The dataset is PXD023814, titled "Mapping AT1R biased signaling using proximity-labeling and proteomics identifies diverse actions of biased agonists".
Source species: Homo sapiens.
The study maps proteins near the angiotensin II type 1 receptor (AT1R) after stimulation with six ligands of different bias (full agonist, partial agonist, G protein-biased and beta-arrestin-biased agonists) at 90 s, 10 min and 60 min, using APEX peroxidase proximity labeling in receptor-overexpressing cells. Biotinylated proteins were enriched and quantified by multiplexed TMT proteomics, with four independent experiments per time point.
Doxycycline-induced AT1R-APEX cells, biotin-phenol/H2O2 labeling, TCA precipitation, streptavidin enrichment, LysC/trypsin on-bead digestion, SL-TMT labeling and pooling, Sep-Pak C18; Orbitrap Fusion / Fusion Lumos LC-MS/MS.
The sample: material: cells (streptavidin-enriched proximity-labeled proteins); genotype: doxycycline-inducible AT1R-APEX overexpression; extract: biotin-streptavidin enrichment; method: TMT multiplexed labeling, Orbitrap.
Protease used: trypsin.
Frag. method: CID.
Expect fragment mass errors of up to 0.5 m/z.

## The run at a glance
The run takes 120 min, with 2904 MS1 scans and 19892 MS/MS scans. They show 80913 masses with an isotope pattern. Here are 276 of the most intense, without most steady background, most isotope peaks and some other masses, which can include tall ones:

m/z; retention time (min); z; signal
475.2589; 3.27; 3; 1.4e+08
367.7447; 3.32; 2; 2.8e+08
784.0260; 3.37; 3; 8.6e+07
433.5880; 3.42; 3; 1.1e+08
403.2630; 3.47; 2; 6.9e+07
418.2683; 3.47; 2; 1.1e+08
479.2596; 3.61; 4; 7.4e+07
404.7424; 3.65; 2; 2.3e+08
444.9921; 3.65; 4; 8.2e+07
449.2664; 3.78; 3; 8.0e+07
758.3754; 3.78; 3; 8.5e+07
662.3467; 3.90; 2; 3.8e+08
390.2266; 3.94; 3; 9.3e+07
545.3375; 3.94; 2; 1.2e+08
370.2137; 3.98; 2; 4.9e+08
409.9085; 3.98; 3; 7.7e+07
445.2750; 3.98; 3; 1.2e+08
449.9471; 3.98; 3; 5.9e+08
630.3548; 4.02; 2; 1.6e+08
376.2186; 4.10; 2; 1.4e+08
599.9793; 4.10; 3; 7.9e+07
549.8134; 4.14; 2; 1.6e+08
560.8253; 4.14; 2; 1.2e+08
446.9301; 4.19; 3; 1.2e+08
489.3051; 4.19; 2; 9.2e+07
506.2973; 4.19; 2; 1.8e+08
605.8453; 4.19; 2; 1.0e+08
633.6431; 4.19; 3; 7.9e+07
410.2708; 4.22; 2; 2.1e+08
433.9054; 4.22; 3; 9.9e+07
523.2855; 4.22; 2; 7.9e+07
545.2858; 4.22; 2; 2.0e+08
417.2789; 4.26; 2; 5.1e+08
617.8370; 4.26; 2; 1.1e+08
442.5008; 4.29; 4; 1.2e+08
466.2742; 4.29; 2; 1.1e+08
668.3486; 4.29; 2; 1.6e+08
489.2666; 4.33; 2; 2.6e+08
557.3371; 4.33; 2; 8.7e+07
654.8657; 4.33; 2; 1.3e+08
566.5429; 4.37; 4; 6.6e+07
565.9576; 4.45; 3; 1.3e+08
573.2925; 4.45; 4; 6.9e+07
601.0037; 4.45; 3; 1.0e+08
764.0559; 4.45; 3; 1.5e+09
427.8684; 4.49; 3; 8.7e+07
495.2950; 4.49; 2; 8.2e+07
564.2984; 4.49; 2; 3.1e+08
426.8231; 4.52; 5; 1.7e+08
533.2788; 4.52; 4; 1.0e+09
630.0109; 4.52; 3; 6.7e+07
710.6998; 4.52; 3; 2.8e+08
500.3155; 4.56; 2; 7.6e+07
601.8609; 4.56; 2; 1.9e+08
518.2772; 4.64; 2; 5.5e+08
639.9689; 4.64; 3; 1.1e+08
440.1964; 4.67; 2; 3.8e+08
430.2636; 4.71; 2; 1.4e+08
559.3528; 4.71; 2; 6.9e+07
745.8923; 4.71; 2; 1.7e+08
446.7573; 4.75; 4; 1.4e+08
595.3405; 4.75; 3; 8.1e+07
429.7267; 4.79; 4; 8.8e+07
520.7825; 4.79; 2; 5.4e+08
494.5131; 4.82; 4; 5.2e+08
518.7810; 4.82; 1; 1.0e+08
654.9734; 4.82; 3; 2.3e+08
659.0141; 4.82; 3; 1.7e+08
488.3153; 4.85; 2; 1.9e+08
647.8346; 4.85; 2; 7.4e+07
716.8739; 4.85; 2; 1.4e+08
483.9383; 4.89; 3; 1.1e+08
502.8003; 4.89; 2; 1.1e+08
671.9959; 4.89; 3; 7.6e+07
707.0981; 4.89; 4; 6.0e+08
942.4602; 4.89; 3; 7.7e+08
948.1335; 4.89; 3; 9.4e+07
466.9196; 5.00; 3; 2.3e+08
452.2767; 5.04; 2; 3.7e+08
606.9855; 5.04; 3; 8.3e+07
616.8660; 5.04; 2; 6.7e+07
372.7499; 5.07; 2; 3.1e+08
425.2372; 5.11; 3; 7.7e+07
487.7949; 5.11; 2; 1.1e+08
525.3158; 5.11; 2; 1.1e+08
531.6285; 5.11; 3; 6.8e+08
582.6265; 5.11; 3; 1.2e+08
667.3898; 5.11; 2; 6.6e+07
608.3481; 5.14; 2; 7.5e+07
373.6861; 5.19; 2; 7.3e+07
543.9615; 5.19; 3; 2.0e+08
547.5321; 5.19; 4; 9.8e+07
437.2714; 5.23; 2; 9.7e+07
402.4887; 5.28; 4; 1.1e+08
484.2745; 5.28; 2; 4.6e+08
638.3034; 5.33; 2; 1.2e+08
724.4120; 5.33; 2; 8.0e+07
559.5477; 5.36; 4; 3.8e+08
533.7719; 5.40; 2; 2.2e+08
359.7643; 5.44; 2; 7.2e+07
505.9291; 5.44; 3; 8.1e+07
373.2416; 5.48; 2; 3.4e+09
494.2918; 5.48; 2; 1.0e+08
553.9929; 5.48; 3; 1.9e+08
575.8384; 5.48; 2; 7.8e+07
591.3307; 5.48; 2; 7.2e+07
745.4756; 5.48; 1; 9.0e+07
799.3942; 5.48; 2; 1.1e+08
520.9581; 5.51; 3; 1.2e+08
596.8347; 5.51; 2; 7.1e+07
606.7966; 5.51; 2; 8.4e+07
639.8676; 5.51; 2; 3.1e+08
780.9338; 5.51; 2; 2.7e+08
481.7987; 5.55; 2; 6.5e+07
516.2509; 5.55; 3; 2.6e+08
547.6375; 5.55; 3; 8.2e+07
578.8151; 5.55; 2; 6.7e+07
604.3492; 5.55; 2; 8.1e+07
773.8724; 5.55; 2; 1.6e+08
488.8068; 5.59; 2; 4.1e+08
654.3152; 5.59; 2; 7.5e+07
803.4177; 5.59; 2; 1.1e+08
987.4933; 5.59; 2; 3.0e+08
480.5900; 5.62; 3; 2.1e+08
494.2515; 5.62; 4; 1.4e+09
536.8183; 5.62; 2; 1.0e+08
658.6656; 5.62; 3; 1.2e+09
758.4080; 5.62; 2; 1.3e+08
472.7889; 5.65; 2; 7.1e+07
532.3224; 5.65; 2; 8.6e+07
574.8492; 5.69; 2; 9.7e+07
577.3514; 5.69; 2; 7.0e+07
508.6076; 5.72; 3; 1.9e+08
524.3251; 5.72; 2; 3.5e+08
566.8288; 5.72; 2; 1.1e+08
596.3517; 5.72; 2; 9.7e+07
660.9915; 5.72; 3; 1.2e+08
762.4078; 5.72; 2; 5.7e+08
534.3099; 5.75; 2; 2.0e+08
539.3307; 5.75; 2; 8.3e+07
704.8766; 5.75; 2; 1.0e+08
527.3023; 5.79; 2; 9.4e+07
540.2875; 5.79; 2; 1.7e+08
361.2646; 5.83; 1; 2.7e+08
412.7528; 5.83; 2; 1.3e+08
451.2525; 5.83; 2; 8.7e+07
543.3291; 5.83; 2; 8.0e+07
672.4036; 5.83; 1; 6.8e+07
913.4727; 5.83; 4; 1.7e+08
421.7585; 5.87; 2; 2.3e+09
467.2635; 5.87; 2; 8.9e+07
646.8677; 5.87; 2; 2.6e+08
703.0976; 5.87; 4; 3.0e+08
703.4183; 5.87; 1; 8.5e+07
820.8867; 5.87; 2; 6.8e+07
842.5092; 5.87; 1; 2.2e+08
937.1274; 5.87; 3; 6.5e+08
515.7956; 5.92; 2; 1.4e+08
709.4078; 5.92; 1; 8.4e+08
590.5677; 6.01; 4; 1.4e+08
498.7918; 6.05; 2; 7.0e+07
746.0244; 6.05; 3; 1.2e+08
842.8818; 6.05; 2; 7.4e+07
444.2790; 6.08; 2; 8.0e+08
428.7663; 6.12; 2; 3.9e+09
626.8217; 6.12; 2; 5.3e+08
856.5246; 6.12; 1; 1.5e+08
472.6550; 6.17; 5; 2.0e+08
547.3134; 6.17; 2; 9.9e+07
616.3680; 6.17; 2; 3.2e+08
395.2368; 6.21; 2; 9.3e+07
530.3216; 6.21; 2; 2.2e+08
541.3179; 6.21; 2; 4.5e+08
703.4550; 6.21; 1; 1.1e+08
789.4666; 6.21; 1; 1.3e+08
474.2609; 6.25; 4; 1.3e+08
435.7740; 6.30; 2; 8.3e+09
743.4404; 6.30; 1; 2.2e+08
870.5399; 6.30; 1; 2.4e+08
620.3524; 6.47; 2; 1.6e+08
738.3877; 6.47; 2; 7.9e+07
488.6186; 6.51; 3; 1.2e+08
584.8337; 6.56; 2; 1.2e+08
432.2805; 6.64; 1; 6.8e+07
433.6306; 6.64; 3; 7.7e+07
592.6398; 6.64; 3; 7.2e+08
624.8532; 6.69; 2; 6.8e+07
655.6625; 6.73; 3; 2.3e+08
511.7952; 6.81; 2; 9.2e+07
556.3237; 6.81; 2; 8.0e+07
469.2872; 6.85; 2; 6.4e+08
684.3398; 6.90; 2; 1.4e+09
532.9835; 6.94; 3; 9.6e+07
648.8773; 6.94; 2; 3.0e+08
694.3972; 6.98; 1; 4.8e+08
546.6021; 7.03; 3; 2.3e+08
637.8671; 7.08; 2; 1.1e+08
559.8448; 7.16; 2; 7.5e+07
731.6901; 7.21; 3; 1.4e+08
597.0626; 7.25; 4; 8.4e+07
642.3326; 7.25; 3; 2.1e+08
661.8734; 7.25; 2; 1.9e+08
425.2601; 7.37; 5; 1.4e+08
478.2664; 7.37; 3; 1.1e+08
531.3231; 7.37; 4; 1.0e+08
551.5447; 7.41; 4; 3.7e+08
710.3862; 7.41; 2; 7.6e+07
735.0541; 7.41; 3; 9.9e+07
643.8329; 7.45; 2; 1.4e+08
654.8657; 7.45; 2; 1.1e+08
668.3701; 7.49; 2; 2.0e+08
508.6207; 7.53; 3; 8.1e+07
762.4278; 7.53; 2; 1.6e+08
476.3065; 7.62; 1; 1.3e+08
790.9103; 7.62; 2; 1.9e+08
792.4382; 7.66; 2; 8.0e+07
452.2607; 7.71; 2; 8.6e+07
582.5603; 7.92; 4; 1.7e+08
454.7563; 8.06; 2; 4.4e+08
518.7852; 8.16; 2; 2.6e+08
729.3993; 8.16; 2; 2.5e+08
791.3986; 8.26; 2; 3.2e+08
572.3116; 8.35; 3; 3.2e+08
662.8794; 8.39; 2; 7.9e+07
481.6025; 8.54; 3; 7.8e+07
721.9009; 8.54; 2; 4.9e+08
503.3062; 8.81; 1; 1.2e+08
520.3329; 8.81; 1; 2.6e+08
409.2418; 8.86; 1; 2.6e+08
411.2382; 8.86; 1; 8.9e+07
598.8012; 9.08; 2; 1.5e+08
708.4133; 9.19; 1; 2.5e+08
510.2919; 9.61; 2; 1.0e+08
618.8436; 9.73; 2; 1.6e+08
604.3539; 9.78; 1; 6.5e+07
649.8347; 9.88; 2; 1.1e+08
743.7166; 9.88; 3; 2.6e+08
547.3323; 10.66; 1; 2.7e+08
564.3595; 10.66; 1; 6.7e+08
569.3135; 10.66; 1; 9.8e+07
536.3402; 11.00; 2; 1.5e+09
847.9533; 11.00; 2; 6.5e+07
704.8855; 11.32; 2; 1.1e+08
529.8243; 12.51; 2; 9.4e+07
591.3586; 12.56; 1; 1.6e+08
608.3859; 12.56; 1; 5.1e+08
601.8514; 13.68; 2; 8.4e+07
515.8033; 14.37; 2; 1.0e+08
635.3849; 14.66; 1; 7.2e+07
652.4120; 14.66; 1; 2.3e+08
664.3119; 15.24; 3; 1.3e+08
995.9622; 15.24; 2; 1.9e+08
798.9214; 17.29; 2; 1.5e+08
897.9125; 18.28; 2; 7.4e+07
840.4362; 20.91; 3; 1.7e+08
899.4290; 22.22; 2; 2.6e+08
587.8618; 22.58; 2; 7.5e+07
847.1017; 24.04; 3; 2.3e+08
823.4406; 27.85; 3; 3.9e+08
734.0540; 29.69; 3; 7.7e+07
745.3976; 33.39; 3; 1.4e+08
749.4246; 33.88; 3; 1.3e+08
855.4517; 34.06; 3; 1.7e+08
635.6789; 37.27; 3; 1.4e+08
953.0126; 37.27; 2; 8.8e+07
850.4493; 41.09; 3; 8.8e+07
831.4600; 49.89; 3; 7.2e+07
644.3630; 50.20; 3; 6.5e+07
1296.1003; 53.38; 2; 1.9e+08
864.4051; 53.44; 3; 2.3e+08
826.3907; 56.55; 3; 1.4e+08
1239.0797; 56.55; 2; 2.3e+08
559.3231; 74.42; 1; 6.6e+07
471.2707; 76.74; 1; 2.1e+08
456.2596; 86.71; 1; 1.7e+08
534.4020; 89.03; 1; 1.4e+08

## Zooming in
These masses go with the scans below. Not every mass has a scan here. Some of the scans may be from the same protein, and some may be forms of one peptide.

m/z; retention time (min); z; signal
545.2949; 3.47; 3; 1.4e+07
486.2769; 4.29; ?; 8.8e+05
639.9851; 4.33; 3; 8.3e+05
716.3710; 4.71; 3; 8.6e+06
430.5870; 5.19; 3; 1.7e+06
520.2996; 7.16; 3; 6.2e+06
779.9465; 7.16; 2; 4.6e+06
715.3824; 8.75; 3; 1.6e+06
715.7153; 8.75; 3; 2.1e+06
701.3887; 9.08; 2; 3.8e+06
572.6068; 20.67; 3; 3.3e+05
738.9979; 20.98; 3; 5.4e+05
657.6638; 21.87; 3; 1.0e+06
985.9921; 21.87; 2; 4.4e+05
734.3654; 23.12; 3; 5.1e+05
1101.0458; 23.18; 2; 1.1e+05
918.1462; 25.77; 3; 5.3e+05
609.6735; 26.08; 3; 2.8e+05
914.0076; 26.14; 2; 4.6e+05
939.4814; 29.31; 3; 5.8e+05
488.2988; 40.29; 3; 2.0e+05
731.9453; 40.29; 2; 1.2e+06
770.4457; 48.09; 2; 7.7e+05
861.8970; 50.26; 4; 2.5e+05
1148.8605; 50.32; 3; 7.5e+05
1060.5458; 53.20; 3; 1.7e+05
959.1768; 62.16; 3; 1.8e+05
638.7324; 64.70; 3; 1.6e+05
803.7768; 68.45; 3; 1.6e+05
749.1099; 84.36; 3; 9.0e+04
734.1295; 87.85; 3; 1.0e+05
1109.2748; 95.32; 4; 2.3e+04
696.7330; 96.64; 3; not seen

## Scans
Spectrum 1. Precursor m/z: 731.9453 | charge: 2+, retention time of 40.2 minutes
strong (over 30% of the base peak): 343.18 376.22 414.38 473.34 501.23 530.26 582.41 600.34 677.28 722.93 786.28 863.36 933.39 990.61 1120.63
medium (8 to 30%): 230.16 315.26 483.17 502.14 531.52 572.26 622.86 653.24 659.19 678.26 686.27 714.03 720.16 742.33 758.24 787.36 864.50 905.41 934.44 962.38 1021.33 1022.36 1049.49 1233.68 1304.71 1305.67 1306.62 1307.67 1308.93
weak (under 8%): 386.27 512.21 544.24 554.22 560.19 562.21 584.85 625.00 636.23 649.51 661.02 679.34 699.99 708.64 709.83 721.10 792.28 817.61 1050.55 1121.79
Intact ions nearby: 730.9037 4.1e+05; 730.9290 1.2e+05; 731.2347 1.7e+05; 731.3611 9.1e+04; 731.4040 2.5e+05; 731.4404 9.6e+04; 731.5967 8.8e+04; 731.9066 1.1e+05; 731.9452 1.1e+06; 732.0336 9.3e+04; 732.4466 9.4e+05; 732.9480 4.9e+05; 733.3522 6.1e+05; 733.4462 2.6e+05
Candidate: [TMT6plex]-IASVWFGPK[TMT6plex], probability 99%
Ion assignments:
315.26 a1
343.18 b1
376.22 y1
386.27 a2
414.38 b2
473.34 y2 or a3
483.17 b3-H2O
501.23 b3
502.14 b3 iso1
512.21 y3-H2O
530.26 y3
572.26 a4
600.34 b4
677.28 y4
678.26 y4 iso1
722.93 precursor-H2O^2
786.28 b5
787.36 b5 iso1
863.36 y5
864.50 y5 iso1
905.41 a6
933.39 b6
934.44 b6 iso1
962.38 y6
990.61 b7
1049.49 y7
1050.55 y7 iso1
1120.63 y8
1121.79 y8 iso1

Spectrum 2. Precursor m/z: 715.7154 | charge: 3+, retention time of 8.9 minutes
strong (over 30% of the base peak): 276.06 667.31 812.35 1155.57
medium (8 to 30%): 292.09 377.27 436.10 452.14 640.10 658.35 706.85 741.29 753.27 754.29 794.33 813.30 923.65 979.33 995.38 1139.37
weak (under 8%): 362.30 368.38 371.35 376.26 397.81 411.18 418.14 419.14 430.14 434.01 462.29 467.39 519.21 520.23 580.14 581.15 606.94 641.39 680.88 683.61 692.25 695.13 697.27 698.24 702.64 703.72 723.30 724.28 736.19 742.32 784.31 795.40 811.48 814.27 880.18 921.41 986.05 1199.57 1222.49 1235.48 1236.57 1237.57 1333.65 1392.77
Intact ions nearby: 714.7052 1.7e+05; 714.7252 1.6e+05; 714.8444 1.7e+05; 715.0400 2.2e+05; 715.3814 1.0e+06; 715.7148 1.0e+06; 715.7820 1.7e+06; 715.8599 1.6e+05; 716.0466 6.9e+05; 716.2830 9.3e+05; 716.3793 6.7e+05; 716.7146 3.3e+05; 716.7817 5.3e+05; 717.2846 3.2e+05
Candidate: [TMT6plex]-AEPLTAPPTN[Deamidated]GLPHTQDR, probability 90%
Ion assignments:
377.27 y6^2
418.14 y3
430.14 b2
462.29 y8^2
519.21 y4
640.10 b4 or b11^2
658.35 y12-H2O^2
667.31 y12^2
702.64 y13^2
723.30 b5-H2O
724.28 b5-H2O iso1
741.29 b5
742.32 b5 iso1
753.27 y6
794.33 b6-H2O
795.40 b6-H2O iso1
812.35 b6
813.30 b6 iso1
986.05 b17^2
1139.37 y10
1222.49 b10
1236.57 y11
1237.57 y11 iso1
1333.65 y12
1392.77 b12

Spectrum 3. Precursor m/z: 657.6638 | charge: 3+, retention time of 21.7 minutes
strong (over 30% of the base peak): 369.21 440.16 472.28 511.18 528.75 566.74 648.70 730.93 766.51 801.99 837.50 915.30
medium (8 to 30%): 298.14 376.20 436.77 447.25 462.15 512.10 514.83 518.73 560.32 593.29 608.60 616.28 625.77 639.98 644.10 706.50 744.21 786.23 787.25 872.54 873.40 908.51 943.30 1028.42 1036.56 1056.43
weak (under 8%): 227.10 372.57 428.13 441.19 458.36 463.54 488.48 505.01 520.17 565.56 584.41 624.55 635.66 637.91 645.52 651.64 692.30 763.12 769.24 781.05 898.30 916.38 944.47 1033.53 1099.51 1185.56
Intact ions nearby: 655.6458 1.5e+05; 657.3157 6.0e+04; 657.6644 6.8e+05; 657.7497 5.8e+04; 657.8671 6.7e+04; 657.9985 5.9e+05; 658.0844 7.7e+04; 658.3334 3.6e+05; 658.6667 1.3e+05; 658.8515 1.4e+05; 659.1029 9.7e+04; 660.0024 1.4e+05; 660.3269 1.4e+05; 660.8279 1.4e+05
Candidate: [TMT6plex]-EEQQQALEQFAAAAAH, probability 99%
Ion assignments:
227.10 y2
298.14 y3
369.21 y4
436.77 b5^2
440.16 y5
441.19 y5 iso1
458.36 y9^2
472.28 b6^2
511.18 y6
512.10 y6 iso1
514.83 y10^2
528.75 b7^2
584.41 b8-H2O^2
593.29 b8^2
616.28 b3
651.64 precursor-H2O^3
730.93 b10^2
744.21 b4
766.51 b11^2
769.24 y8-NH3
786.23 y8
787.25 y8 iso1
801.99 b12^2
837.50 b13^2
872.54 b5
873.40 b5 iso1
898.30 y9-NH3
908.51 b15^2
915.30 y9
916.38 y9 iso1
943.30 b6
944.47 b6 iso1
1028.42 y10
1056.43 b7
1099.51 y11
1185.56 b8

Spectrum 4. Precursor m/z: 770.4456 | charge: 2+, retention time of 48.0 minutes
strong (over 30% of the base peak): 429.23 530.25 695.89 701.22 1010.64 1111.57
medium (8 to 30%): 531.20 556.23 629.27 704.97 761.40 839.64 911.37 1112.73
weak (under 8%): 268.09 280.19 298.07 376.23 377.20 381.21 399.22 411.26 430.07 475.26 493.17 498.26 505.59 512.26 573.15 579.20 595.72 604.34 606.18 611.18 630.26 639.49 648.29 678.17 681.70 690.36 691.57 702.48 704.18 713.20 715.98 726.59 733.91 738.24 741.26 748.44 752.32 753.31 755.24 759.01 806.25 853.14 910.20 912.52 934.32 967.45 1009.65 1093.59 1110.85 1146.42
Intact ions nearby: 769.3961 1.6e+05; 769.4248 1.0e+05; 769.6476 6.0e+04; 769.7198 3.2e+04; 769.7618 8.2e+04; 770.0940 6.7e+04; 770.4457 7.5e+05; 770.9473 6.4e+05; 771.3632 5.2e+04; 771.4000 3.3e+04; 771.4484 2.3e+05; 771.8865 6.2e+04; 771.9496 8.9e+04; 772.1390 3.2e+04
Candidate: [TMT6plex]-EDVGAPLVTPSLL, probability 99%
Ion assignments:
429.23 y4
430.07 y4 iso1
512.26 y5-H2O
530.25 y5
531.20 y5 iso1
556.23 b3-NH3
573.15 b3
611.18 y6-H2O
629.27 y6
701.22 b5
761.40 precursor-H2O^2
839.64 y8
911.37 b7
912.52 b7 iso1
967.45 y10
1010.64 b8
1111.57 b9
1112.73 b9 iso1

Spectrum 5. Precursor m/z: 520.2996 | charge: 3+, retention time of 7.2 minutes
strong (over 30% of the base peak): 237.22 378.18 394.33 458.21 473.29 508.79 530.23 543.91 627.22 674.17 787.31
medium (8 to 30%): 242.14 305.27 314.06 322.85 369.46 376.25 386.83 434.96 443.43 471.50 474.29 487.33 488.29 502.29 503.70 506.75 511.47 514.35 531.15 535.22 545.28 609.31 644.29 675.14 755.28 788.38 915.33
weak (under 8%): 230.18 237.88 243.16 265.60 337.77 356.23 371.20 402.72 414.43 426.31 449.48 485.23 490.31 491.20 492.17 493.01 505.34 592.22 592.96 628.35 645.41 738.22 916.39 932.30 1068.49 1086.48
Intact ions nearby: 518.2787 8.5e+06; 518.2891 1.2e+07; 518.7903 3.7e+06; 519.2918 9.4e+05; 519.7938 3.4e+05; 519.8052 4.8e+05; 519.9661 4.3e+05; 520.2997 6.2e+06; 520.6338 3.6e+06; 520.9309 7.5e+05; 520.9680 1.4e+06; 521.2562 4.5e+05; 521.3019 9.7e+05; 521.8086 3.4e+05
Candidate: [TMT6plex]-ESVELQNGPK[TMT6plex], probability 99%
Ion assignments:
237.22 y2^2
265.60 y3^2
322.85 y4^2
376.25 y1
386.83 y5^2
394.33 b5^2
443.43 y6^2
458.21 b6^2
473.29 y2
474.29 y2 iso1
514.35 precursor-H2O^3
530.23 y3
531.15 y3 iso1
543.91 b8^2
545.28 b3
627.22 y4-NH3
628.35 y4-NH3 iso1
644.29 y4
645.41 y4 iso1
674.17 b4
675.14 b4 iso1
755.28 y5-NH3
787.31 b5
788.38 b5 iso1
915.33 b6
916.39 b6 iso1
1068.49 b8-H2O
1086.48 b8

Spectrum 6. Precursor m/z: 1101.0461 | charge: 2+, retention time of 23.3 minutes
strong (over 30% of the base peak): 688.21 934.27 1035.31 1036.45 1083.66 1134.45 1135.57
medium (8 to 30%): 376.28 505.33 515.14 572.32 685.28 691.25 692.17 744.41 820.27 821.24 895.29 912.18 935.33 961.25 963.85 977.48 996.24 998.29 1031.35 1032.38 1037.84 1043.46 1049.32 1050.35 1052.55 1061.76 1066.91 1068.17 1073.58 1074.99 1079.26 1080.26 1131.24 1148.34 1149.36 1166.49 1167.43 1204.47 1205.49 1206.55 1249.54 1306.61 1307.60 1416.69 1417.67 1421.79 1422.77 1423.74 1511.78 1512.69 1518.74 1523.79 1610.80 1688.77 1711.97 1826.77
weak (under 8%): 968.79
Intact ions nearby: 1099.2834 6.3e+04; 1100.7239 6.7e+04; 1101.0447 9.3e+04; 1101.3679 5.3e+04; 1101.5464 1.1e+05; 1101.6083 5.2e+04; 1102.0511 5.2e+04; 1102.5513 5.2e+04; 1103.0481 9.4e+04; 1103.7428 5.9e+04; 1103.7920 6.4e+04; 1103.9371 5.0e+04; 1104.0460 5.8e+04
Candidate: TFLETSTDTAVTNEWEK[TMT6plex], probability 99%
Ion assignments:
376.28 y1
505.33 y2
691.25 y3
820.27 y4
895.29 b8
934.27 y5
968.79 y15-NH3^2
996.24 b9
1035.31 y6
1049.32 b10-H2O
1050.35 b10-H2O iso1
1134.45 y7
1148.34 b11-H2O
1166.49 b11
1205.49 y8
1206.55 y8 iso1
1249.54 b12-H2O
1306.61 y9

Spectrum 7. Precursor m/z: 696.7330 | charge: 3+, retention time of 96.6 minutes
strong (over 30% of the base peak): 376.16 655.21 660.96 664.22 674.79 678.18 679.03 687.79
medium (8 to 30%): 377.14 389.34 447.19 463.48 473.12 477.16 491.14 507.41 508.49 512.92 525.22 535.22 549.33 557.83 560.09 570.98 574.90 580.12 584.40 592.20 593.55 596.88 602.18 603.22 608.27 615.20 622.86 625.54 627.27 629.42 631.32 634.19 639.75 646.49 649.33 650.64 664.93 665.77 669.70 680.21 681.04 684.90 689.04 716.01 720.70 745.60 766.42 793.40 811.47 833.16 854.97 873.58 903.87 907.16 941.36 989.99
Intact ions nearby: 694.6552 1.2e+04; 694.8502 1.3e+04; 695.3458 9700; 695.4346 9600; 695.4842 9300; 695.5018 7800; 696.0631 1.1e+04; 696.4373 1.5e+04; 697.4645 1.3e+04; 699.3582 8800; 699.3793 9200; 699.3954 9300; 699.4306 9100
Candidate: unknown

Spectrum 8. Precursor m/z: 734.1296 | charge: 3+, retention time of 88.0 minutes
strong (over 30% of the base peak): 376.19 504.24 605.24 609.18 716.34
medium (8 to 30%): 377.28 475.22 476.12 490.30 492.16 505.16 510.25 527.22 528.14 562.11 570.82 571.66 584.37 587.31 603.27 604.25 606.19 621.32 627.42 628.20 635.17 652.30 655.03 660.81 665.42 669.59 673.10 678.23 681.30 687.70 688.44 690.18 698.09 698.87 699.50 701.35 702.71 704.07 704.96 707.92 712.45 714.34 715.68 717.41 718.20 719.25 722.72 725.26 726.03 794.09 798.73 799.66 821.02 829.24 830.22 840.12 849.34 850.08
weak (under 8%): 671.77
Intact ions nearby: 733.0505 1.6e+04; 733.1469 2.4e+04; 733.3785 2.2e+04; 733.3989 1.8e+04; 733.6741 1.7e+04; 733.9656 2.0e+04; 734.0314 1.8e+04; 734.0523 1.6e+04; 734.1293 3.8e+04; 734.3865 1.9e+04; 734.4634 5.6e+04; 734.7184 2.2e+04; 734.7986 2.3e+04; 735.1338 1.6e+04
Candidate: [TMT6plex]-IIPYIPTLITQLTQK[TMT6plex], probability 99%
Ion assignments:
376.19 y1
377.28 y1 iso1
504.24 y2
505.16 y2 iso1
570.82 b8^2
587.31 y8^2 or y3-H2O
605.24 y3
606.19 y3 iso1
627.42 b9^2
701.35 y4-NH3
716.34 b4
717.41 b4 iso1

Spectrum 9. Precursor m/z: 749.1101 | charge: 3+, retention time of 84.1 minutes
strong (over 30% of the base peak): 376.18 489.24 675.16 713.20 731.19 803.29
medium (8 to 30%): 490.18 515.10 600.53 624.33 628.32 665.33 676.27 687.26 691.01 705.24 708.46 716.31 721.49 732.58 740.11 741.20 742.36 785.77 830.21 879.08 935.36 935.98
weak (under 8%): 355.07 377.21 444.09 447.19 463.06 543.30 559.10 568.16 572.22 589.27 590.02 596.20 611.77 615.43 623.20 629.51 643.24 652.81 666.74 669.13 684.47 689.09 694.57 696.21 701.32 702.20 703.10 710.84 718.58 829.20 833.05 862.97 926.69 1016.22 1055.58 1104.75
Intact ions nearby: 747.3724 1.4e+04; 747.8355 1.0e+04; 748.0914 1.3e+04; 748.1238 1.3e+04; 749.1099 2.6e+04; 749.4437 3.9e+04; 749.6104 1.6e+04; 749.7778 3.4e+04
Candidate: [TMT6plex]-LTALLGSGLNC[Carbamidomethyl]LGAWIK[TMT6plex], probability 99%
Ion assignments:
376.18 y1
377.21 y1 iso1
444.09 b2
489.24 y2
490.18 y2 iso1
515.10 b3
628.32 b4
629.51 b4 iso1
665.33 b11^2
675.16 y3
676.27 y3 iso1
785.77 b14^2
803.29 y5
879.08 b15^2
935.98 b16^2
1055.58 b9

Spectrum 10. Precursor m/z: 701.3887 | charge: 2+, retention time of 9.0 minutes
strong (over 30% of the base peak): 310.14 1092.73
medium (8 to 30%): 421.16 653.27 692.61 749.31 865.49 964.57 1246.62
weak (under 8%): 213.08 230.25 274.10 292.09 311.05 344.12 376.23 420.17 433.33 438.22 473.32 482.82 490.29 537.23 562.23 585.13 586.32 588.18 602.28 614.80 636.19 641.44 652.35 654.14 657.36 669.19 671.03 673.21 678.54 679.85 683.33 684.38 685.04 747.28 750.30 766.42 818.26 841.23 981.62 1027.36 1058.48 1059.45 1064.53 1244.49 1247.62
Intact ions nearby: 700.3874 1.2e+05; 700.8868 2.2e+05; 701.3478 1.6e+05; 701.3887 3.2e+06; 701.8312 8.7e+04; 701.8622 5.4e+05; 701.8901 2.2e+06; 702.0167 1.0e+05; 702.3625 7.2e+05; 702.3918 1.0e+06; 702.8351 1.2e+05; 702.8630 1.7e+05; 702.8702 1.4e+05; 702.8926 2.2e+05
Candidate: [TMT6plex]-NPPDIVVQPGH, probability 99%
Ion assignments:
213.08 y2
310.14 y3
344.12 b1
420.17 y4-H2O
421.16 y4-NH3
438.22 y4
537.23 y5
653.27 b4
654.14 b4 iso1
692.61 precursor-H2O^2
749.31 y7 or b5-NH3
766.42 b5
865.49 b6
964.57 b7
1058.48 y10
1059.45 y10 iso1
1064.53 a8
1092.73 b8
1246.62 b10
1247.62 b10 iso1

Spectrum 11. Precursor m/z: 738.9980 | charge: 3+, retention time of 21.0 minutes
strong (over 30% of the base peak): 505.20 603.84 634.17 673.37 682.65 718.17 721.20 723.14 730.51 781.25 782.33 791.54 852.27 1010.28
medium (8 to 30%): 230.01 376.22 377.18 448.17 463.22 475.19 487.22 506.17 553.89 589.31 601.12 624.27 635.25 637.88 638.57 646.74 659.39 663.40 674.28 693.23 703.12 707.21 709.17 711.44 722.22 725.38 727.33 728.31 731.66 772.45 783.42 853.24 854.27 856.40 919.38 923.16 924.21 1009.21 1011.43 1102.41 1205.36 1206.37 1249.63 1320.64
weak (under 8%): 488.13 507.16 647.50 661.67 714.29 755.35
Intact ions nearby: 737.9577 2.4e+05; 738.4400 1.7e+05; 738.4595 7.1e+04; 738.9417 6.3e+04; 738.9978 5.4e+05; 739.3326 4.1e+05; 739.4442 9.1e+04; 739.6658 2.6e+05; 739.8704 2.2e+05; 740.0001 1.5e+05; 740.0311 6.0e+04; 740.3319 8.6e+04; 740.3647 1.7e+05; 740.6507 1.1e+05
Candidate: [TMT6plex]-GEASC[Carbamidomethyl]C[Carbamidomethyl]DPVSAAFEGC[Carbamidomethyl]LR, probability 99%
Ion assignments:
448.17 y3
487.22 b3
505.20 y4
506.17 y4 iso1
603.84 y11^2
634.17 y5
635.25 y5 iso1
637.88 b10-H2O^2
646.74 b10^2
661.67 y12^2
673.37 b11-H2O^2
682.65 b11^2
718.17 b12^2
781.25 y6
791.54 b13^2
852.27 y7
853.24 y7 iso1
923.16 y8
1009.21 b7
1010.28 y9
1011.43 y9 iso1
1205.36 b9
1206.37 y11

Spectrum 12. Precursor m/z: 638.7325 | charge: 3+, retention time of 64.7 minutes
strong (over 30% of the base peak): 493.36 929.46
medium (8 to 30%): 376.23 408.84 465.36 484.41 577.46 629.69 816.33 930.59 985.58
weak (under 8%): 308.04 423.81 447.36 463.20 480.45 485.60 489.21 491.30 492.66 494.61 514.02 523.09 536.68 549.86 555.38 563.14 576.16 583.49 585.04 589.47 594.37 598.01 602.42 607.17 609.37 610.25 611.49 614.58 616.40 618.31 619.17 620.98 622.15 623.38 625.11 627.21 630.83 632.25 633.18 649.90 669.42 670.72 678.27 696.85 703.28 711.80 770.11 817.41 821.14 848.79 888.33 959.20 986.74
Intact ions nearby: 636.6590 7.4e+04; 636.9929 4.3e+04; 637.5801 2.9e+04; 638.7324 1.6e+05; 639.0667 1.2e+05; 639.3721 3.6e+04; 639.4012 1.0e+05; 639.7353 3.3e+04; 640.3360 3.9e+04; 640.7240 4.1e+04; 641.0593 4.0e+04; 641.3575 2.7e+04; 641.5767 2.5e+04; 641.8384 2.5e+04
Candidate: [TMT6plex]-VFLNILPPLTNSK[TMT6plex], probability 99%
Ion assignments:
376.23 y1
408.84 b5^2
463.20 y2
465.36 b6^2
484.41 y7-H2O^2
493.36 y7^2
549.86 y8^2
577.46 y3
589.47 b3
669.42 b10^2
678.27 y4
703.28 b4
816.33 b5
817.41 b5 iso1
888.33 y6
929.46 b6
930.59 b6 iso1
985.58 y7
986.74 y7 iso1

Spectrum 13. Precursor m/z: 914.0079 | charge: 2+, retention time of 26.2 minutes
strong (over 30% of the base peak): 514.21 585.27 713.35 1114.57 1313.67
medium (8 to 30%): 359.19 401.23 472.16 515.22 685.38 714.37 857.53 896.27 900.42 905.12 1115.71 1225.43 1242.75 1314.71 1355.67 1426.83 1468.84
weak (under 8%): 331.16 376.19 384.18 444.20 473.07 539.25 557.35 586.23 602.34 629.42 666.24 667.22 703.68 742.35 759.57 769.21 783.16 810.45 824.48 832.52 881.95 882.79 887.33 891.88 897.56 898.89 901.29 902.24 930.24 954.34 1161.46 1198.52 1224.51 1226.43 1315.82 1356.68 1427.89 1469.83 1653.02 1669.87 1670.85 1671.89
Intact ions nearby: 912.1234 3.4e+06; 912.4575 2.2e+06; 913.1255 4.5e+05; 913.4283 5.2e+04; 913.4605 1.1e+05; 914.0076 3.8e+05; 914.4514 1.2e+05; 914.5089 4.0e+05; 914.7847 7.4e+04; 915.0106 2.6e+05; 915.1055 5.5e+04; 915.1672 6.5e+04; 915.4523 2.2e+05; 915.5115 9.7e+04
Candidate: [TMT6plex]-ELLQPSSTLDIPER, probability 99%
Ion assignments:
331.16 a1
359.19 b1
384.18 y3-NH3
401.23 y3
444.20 a2
472.16 b2
473.07 b2 iso1
514.21 y4
515.22 y4 iso1
557.35 a3
585.27 b3
586.23 b3 iso1
629.42 y5
685.38 a4
713.35 b4
714.37 b4 iso1
742.35 y6
810.45 b5
897.56 b6
905.12 precursor-H2O^2
1114.57 y10
1115.71 y10 iso1
1198.52 b9
1224.51 y11-H2O
1225.43 y11-NH3
1226.43 y11-NH3 iso1
1242.75 y11
1313.67 b10
1314.71 b10 iso1
1355.67 y12
1356.68 y12 iso1
1426.83 b11
1427.89 b11 iso1
1468.84 y13
1469.83 y13 iso1
1653.02 b13

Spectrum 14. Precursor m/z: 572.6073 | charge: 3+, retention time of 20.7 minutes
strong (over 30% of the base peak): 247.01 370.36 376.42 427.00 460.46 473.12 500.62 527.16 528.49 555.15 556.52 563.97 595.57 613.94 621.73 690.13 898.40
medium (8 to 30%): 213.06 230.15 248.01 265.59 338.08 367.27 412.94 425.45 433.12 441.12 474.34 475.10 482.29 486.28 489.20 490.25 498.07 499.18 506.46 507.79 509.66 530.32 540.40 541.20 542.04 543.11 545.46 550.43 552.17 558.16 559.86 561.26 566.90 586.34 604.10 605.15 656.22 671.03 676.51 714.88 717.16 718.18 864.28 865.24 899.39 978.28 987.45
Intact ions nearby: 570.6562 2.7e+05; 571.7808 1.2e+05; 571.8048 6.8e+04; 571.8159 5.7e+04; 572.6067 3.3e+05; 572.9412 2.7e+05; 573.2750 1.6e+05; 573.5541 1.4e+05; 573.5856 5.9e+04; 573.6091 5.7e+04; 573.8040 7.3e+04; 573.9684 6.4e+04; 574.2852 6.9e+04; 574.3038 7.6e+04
Candidate: [TMT6plex]-C[Carbamidomethyl]HPDIFIEHFGD, probability 99%
Ion assignments:
338.08 y3
370.36 b4^2
427.00 b5^2
460.46 b9^3
475.10 y4
489.20 y8^2
499.18 a2
500.62 b6^2
527.16 b2
528.49 b11^3
566.90 precursor-H2O^3
595.57 y10^2
604.10 y5
621.73 b8^2
690.13 b9^2
717.16 y6
718.18 y6 iso1
864.28 y7
865.24 y7 iso1

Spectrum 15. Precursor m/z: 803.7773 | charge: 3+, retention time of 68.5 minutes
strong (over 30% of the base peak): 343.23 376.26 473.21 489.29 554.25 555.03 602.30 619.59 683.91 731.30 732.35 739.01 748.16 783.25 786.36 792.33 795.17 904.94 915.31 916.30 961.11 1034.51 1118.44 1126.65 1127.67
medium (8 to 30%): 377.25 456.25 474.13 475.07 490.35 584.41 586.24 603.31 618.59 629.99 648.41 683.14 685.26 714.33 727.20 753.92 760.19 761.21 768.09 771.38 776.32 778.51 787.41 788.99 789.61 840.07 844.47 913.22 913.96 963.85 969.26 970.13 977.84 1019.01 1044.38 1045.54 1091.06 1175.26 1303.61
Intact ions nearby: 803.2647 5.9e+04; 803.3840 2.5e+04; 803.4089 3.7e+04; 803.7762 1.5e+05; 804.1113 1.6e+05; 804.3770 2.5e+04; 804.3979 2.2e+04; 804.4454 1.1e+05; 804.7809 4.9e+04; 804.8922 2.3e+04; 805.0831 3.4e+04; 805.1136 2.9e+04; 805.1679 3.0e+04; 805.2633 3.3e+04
Candidate: none found

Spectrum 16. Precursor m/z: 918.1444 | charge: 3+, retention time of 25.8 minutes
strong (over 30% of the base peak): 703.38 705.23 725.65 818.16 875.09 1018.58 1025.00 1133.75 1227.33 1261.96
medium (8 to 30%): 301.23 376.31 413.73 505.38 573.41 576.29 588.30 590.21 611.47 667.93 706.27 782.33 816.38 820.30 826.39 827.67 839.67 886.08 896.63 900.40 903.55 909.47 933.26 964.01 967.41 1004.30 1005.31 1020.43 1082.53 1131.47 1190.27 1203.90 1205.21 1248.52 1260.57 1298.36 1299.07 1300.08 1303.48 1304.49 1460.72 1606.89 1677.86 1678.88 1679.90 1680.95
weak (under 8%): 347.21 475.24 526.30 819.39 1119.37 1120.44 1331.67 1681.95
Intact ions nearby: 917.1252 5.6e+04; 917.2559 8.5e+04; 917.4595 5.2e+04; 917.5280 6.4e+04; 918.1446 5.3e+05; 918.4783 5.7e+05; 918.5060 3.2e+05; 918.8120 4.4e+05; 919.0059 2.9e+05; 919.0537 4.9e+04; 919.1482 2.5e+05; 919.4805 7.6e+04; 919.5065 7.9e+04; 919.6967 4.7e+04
Candidate: [TMT6plex]-APAK[TMT6plex]PPGSGLDLADALDDQDDGR, probability 99%
Ion assignments:
301.23 b1
347.21 y3
413.73 b4^2
590.21 y5
611.47 b9^2
667.93 b10^2
705.23 y6
706.27 y6 iso1
725.65 b11^2
782.33 b12^2
820.30 y7
826.39 b4
875.09 b14^2
933.26 y8
964.01 y19^2
967.41 b16^2
1004.30 y9
1005.31 y9 iso1
1020.43 b6
1025.00 b17^2
1082.53 b18^2
1119.37 y10
1190.27 y11
1203.90 b20^2
1303.48 y12
1304.49 y12 iso1

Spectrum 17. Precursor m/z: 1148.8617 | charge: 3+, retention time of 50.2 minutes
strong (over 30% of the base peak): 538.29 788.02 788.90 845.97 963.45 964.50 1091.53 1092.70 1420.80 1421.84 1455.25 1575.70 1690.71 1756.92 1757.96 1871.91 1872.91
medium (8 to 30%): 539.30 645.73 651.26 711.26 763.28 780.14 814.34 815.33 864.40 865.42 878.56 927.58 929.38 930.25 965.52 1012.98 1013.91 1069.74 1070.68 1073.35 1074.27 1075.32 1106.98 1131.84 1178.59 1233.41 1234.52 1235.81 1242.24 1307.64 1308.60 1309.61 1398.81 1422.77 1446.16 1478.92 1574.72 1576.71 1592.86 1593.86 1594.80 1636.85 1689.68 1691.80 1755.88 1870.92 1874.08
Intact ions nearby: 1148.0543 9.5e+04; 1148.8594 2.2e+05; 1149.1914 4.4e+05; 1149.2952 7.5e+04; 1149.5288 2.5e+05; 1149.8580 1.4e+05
Candidate: [TMT6plex]-LLGSYTVQSELGDYDPDEC[Carbamidomethyl]GSDYISEFR, probability 99%
Ion assignments:
538.29 y4
539.30 y4 iso1
651.26 y5
788.02 y13^2
814.34 y6
815.33 y6 iso1
864.40 b6
878.56 b14^2
929.38 y7
963.45 b7
964.50 b7 iso1
1012.98 y17^2
1069.74 y18^2
1073.35 y9
1091.53 b8
1106.98 b18^2
1178.59 b9
1233.41 y10
1307.64 b10
1420.80 b11
1574.72 y13
1592.86 b13
1593.86 b13 iso1
1689.68 y14
1755.88 b14
1870.92 b15

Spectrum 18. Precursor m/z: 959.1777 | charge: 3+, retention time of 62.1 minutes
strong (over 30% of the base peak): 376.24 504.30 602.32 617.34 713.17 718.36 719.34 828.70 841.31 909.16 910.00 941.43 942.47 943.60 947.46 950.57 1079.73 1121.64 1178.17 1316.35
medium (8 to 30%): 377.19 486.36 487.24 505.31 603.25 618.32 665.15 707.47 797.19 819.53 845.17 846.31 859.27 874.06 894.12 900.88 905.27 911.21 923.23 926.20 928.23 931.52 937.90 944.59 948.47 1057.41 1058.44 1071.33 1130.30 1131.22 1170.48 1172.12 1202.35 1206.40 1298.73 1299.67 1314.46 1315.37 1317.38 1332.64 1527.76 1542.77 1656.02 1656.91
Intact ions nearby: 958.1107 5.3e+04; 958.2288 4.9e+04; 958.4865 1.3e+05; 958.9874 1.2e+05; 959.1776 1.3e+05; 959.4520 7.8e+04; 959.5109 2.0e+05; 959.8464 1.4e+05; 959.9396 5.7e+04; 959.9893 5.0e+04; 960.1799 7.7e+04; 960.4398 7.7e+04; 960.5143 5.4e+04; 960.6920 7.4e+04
Candidate: [TMT6plex]-IQQLESELQDLEMENQTLQK[TMT6plex], probability 99%
Ion assignments:
376.24 y1
377.19 y1 iso1
487.24 y2-NH3
504.30 y2
505.31 y2 iso1
617.34 y3
618.32 y3 iso1
707.47 b10^2
718.36 y4
719.34 y4 iso1
819.53 b12-H2O^2
828.70 b12^2
841.31 b5
846.31 y5
894.12 b13^2
900.88 y13-H2O^2
1057.41 b7
1079.73 b16^2
1170.48 b8
1298.73 b9
1332.64 y9-NH3

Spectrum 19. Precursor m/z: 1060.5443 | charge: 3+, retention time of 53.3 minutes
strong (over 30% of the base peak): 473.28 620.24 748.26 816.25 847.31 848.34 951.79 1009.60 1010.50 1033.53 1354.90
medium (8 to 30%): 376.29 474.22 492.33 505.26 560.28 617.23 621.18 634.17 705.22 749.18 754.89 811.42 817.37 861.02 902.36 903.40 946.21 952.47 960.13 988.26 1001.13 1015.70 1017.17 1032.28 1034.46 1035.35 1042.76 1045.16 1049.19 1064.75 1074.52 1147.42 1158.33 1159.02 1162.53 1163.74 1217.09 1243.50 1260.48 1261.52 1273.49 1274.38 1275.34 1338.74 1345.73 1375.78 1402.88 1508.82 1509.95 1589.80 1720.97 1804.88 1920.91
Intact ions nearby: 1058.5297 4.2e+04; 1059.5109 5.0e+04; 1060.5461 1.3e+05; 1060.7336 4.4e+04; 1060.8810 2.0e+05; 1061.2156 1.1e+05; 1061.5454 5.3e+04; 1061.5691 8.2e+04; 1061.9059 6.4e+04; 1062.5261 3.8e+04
Candidate: [TMT6plex]-VYQPVSC[Carbamidomethyl]PLSDLSENVESVVNEEK[TMT6plex], probability 99%
Ion assignments:
376.29 y1
492.33 b2
505.26 y2
617.23 y3-NH3
620.24 b3
621.18 b3 iso1
634.17 y3
748.26 y4
749.18 y4 iso1
816.25 b5
817.37 b5 iso1
847.31 y5
848.34 y5 iso1
903.40 b6
960.13 b15^2
1009.60 b16^2
1033.53 y7
1034.46 y7 iso1
1074.52 b17^2
1162.53 y8
1217.09 b20^2
1243.50 y9-H2O
1261.52 y9
1273.49 b9 or b21^2
1402.88 b23^2
1804.88 b14

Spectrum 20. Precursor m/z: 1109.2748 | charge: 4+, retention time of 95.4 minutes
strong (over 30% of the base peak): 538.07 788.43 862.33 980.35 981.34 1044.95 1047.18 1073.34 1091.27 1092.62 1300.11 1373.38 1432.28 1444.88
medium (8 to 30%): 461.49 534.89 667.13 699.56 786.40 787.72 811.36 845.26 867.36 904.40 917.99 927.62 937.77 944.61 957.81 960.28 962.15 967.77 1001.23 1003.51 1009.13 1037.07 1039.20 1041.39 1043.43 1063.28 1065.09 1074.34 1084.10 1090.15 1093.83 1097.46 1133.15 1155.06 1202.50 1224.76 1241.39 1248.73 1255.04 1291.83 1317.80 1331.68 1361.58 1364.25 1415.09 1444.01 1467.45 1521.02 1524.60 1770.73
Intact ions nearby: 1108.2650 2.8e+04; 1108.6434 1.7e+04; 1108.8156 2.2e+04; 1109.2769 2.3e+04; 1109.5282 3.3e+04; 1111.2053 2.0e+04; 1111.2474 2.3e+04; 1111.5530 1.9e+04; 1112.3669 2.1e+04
Candidate: [TMT6plex]-LPC[Carbamidomethyl]SFVTLALLGSYTVQSELGDYDPDEC[Carbamidomethyl]GSDYISEFR via the M+1 peak, probability 50%; alternatively something else, probability 50%
Ion assignments:
538.07 y4
787.72 y13^2
845.26 y14^2
1073.34 y9
1074.34 y9 iso1
1084.10 b18^2
1224.76 b21-H2O^2
1241.39 y21^2
1331.68 b10
1444.88 b11

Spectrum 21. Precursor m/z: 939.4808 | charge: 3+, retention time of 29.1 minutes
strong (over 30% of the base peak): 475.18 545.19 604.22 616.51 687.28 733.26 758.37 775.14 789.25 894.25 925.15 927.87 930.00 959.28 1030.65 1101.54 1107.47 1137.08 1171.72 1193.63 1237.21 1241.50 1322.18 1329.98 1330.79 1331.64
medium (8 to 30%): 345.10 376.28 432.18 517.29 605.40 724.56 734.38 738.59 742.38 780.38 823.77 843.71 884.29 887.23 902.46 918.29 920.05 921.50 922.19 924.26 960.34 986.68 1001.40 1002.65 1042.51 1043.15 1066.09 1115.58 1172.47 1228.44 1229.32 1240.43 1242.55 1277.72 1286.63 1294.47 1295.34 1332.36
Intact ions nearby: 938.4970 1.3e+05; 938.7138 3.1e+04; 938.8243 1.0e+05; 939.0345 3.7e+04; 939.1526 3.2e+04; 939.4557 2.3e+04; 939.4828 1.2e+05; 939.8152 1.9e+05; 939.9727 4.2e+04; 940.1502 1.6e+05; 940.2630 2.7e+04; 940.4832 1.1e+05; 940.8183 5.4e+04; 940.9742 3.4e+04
Candidate: unassigned

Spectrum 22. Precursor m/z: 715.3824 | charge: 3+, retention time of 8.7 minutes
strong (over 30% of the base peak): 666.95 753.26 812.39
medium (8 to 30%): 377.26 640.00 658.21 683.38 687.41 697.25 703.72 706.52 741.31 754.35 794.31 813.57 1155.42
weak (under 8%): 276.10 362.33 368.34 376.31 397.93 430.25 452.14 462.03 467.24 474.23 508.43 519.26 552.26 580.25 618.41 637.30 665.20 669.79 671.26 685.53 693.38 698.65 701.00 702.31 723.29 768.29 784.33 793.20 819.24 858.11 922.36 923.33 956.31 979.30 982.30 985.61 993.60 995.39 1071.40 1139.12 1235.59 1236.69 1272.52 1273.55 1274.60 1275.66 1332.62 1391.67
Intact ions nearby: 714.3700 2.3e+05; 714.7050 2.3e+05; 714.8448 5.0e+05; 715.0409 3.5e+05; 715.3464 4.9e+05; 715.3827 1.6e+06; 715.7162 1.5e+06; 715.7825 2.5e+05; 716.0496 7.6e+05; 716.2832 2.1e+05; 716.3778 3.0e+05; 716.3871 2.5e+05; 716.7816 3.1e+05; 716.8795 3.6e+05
Relative to scan 2, the neutral mass is about 1.00 Da lighter. The peaks in common include that scan's b2, b5, b6, b17^2, y6, y6^2, y12^2 and y13^2.
Candidate: [TMT6plex]-AEPLTAPPTNGLPHTQDR, probability 99%
Ion assignments:
377.26 y6^2
430.25 b2
618.41 y11^2
640.00 b11^2
658.21 y12-NH3^2 or y12-H2O^2
666.95 y12^2
687.41 b12-H2O^2
702.31 y13^2
723.29 b5-H2O
741.31 b5
753.26 y6
754.35 y6 iso1
794.31 b6-H2O
812.39 b6
858.11 y16^2
922.36 y17^2
923.33 y8
985.61 b17^2
1235.59 y11
1236.69 y11 iso1
1332.62 y12
1391.67 b12

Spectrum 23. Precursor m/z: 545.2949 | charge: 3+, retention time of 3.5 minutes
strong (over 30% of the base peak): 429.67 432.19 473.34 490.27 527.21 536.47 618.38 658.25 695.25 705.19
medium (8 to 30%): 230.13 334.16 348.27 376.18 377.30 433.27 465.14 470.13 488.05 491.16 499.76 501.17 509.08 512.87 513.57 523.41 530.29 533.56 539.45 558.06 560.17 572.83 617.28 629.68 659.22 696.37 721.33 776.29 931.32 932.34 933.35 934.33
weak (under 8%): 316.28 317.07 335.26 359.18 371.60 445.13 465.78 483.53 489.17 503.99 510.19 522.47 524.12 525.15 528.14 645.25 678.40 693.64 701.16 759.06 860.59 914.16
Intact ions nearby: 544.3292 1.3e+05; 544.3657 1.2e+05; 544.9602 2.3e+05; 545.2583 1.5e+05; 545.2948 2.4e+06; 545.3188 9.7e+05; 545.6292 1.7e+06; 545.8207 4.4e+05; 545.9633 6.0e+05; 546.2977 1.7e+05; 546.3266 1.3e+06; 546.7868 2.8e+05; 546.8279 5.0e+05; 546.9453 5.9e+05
Candidate: [TMT6plex]-AAEGHYASQNK[TMT6plex], probability 99%
Ion assignments:
348.27 b5^2
359.18 y1-NH3
376.18 y1
377.30 y1 iso1
429.67 b6^2
465.14 b7^2
470.13 y6^2
490.27 y2
491.16 y2 iso1
499.76 b8-H2O^2
501.17 b3
539.45 precursor-H2O^3
572.83 b9^2
618.38 y3
629.68 b10^2
658.25 y10-H2O^2
695.25 b5
696.37 b5 iso1
705.19 y4
776.29 y5

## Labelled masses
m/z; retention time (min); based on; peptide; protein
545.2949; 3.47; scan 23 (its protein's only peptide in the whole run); [TMT6plex]-AAEGHYASQNK[TMT6plex]; AMOTL1 (rests on one peptide)
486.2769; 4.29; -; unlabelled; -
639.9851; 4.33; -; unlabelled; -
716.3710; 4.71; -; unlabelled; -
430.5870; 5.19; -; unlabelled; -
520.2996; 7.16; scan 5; [TMT6plex]-ESVELQNGPK[TMT6plex]; FLVCR1
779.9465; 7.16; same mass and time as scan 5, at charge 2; [TMT6plex]-ESVELQNGPK[TMT6plex]; FLVCR1
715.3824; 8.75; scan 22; [TMT6plex]-AEPLTAPPTNGLPHTQDR; NHSL3
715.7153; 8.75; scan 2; [TMT6plex]-AEPLTAPPTN[Deamidated]GLPHTQDR; NHSL3
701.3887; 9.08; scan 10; [TMT6plex]-NPPDIVVQPGH; MPZL1
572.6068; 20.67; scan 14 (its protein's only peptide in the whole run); [TMT6plex]-C[Carbamidomethyl]HPDIFIEHFGD; DEPDC7 (rests on one peptide)
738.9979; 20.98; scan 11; [TMT6plex]-GEASC[Carbamidomethyl]C[Carbamidomethyl]DPVSAAFEGC[Carbamidomethyl]LR; NPC1
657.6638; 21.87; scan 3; [TMT6plex]-EEQQQALEQFAAAAAH; EPB41L3
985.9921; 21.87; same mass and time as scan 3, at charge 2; [TMT6plex]-EEQQQALEQFAAAAAH; EPB41L3
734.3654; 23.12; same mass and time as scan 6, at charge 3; TFLETSTDTAVTNEWEK[TMT6plex]; EPB41L3
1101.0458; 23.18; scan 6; TFLETSTDTAVTNEWEK[TMT6plex]; EPB41L3
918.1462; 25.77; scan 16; [TMT6plex]-APAK[TMT6plex]PPGSGLDLADALDDQDDGR; CD99L2
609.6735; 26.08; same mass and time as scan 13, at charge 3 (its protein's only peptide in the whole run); [TMT6plex]-ELLQPSSTLDIPER; TMEM132E (rests on one peptide)
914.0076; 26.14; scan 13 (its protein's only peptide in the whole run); [TMT6plex]-ELLQPSSTLDIPER; TMEM132E (rests on one peptide)
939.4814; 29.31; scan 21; unlabelled; -
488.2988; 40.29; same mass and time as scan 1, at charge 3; [TMT6plex]-IASVWFGPK[TMT6plex]; FLVCR1
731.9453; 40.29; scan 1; [TMT6plex]-IASVWFGPK[TMT6plex]; FLVCR1
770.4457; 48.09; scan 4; [TMT6plex]-EDVGAPLVTPSLL; NHSL3
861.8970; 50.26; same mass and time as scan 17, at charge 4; [TMT6plex]-LLGSYTVQSELGDYDPDEC[Carbamidomethyl]GSDYISEFR; EPB41L3
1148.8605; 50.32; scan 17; [TMT6plex]-LLGSYTVQSELGDYDPDEC[Carbamidomethyl]GSDYISEFR; EPB41L3
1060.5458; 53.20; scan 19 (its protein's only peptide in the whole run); [TMT6plex]-VYQPVSC[Carbamidomethyl]PLSDLSENVESVVNEEK[TMT6plex]; SCAF11 (rests on one peptide)
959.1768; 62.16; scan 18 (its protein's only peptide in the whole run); [TMT6plex]-IQQLESELQDLEMENQTLQK[TMT6plex]; CCDC88A (rests on one peptide)
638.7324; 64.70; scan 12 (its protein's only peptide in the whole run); [TMT6plex]-VFLNILPPLTNSK[TMT6plex]; GTPBP2 (rests on one peptide)
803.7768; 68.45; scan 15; unlabelled; -
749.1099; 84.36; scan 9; [TMT6plex]-LTALLGSGLNC[Carbamidomethyl]LGAWIK[TMT6plex]; FLVCR1
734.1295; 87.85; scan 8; [TMT6plex]-IIPYIPTLITQLTQK[TMT6plex]; CSE1L
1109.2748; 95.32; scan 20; [TMT6plex]-LPC[Carbamidomethyl]SFVTLALLGSYTVQSELGDYDPDEC[Carbamidomethyl]GSDYISEFR via the M+1 peak (only a guess); EPB41L3, if the peptide is right
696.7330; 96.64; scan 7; unlabelled; -

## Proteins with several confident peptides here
- Scans 1, 5 and 9: 3 peptides of Choline/ethanolamine transporter FLVCR1 (FLVCR1, Q9Y5Y0). These scans cover residues 34-43, 175-191 and 224-232 of its 555 residues.
- Scans 2, 4 and 22: 2 peptides of NHS-like protein 3 (NHSL3, Q9P206). These scans cover residues 813-825 and 985-1002 of its 1035 residues.
- Scans 3, 6 and 17: 3 peptides of Band 4.1-like protein 3 (EPB41L3, Q9Y2J2). These scans cover residues 39-54, 227-254 and 741-757 of its 1087 residues. Scan 20 may belong here too.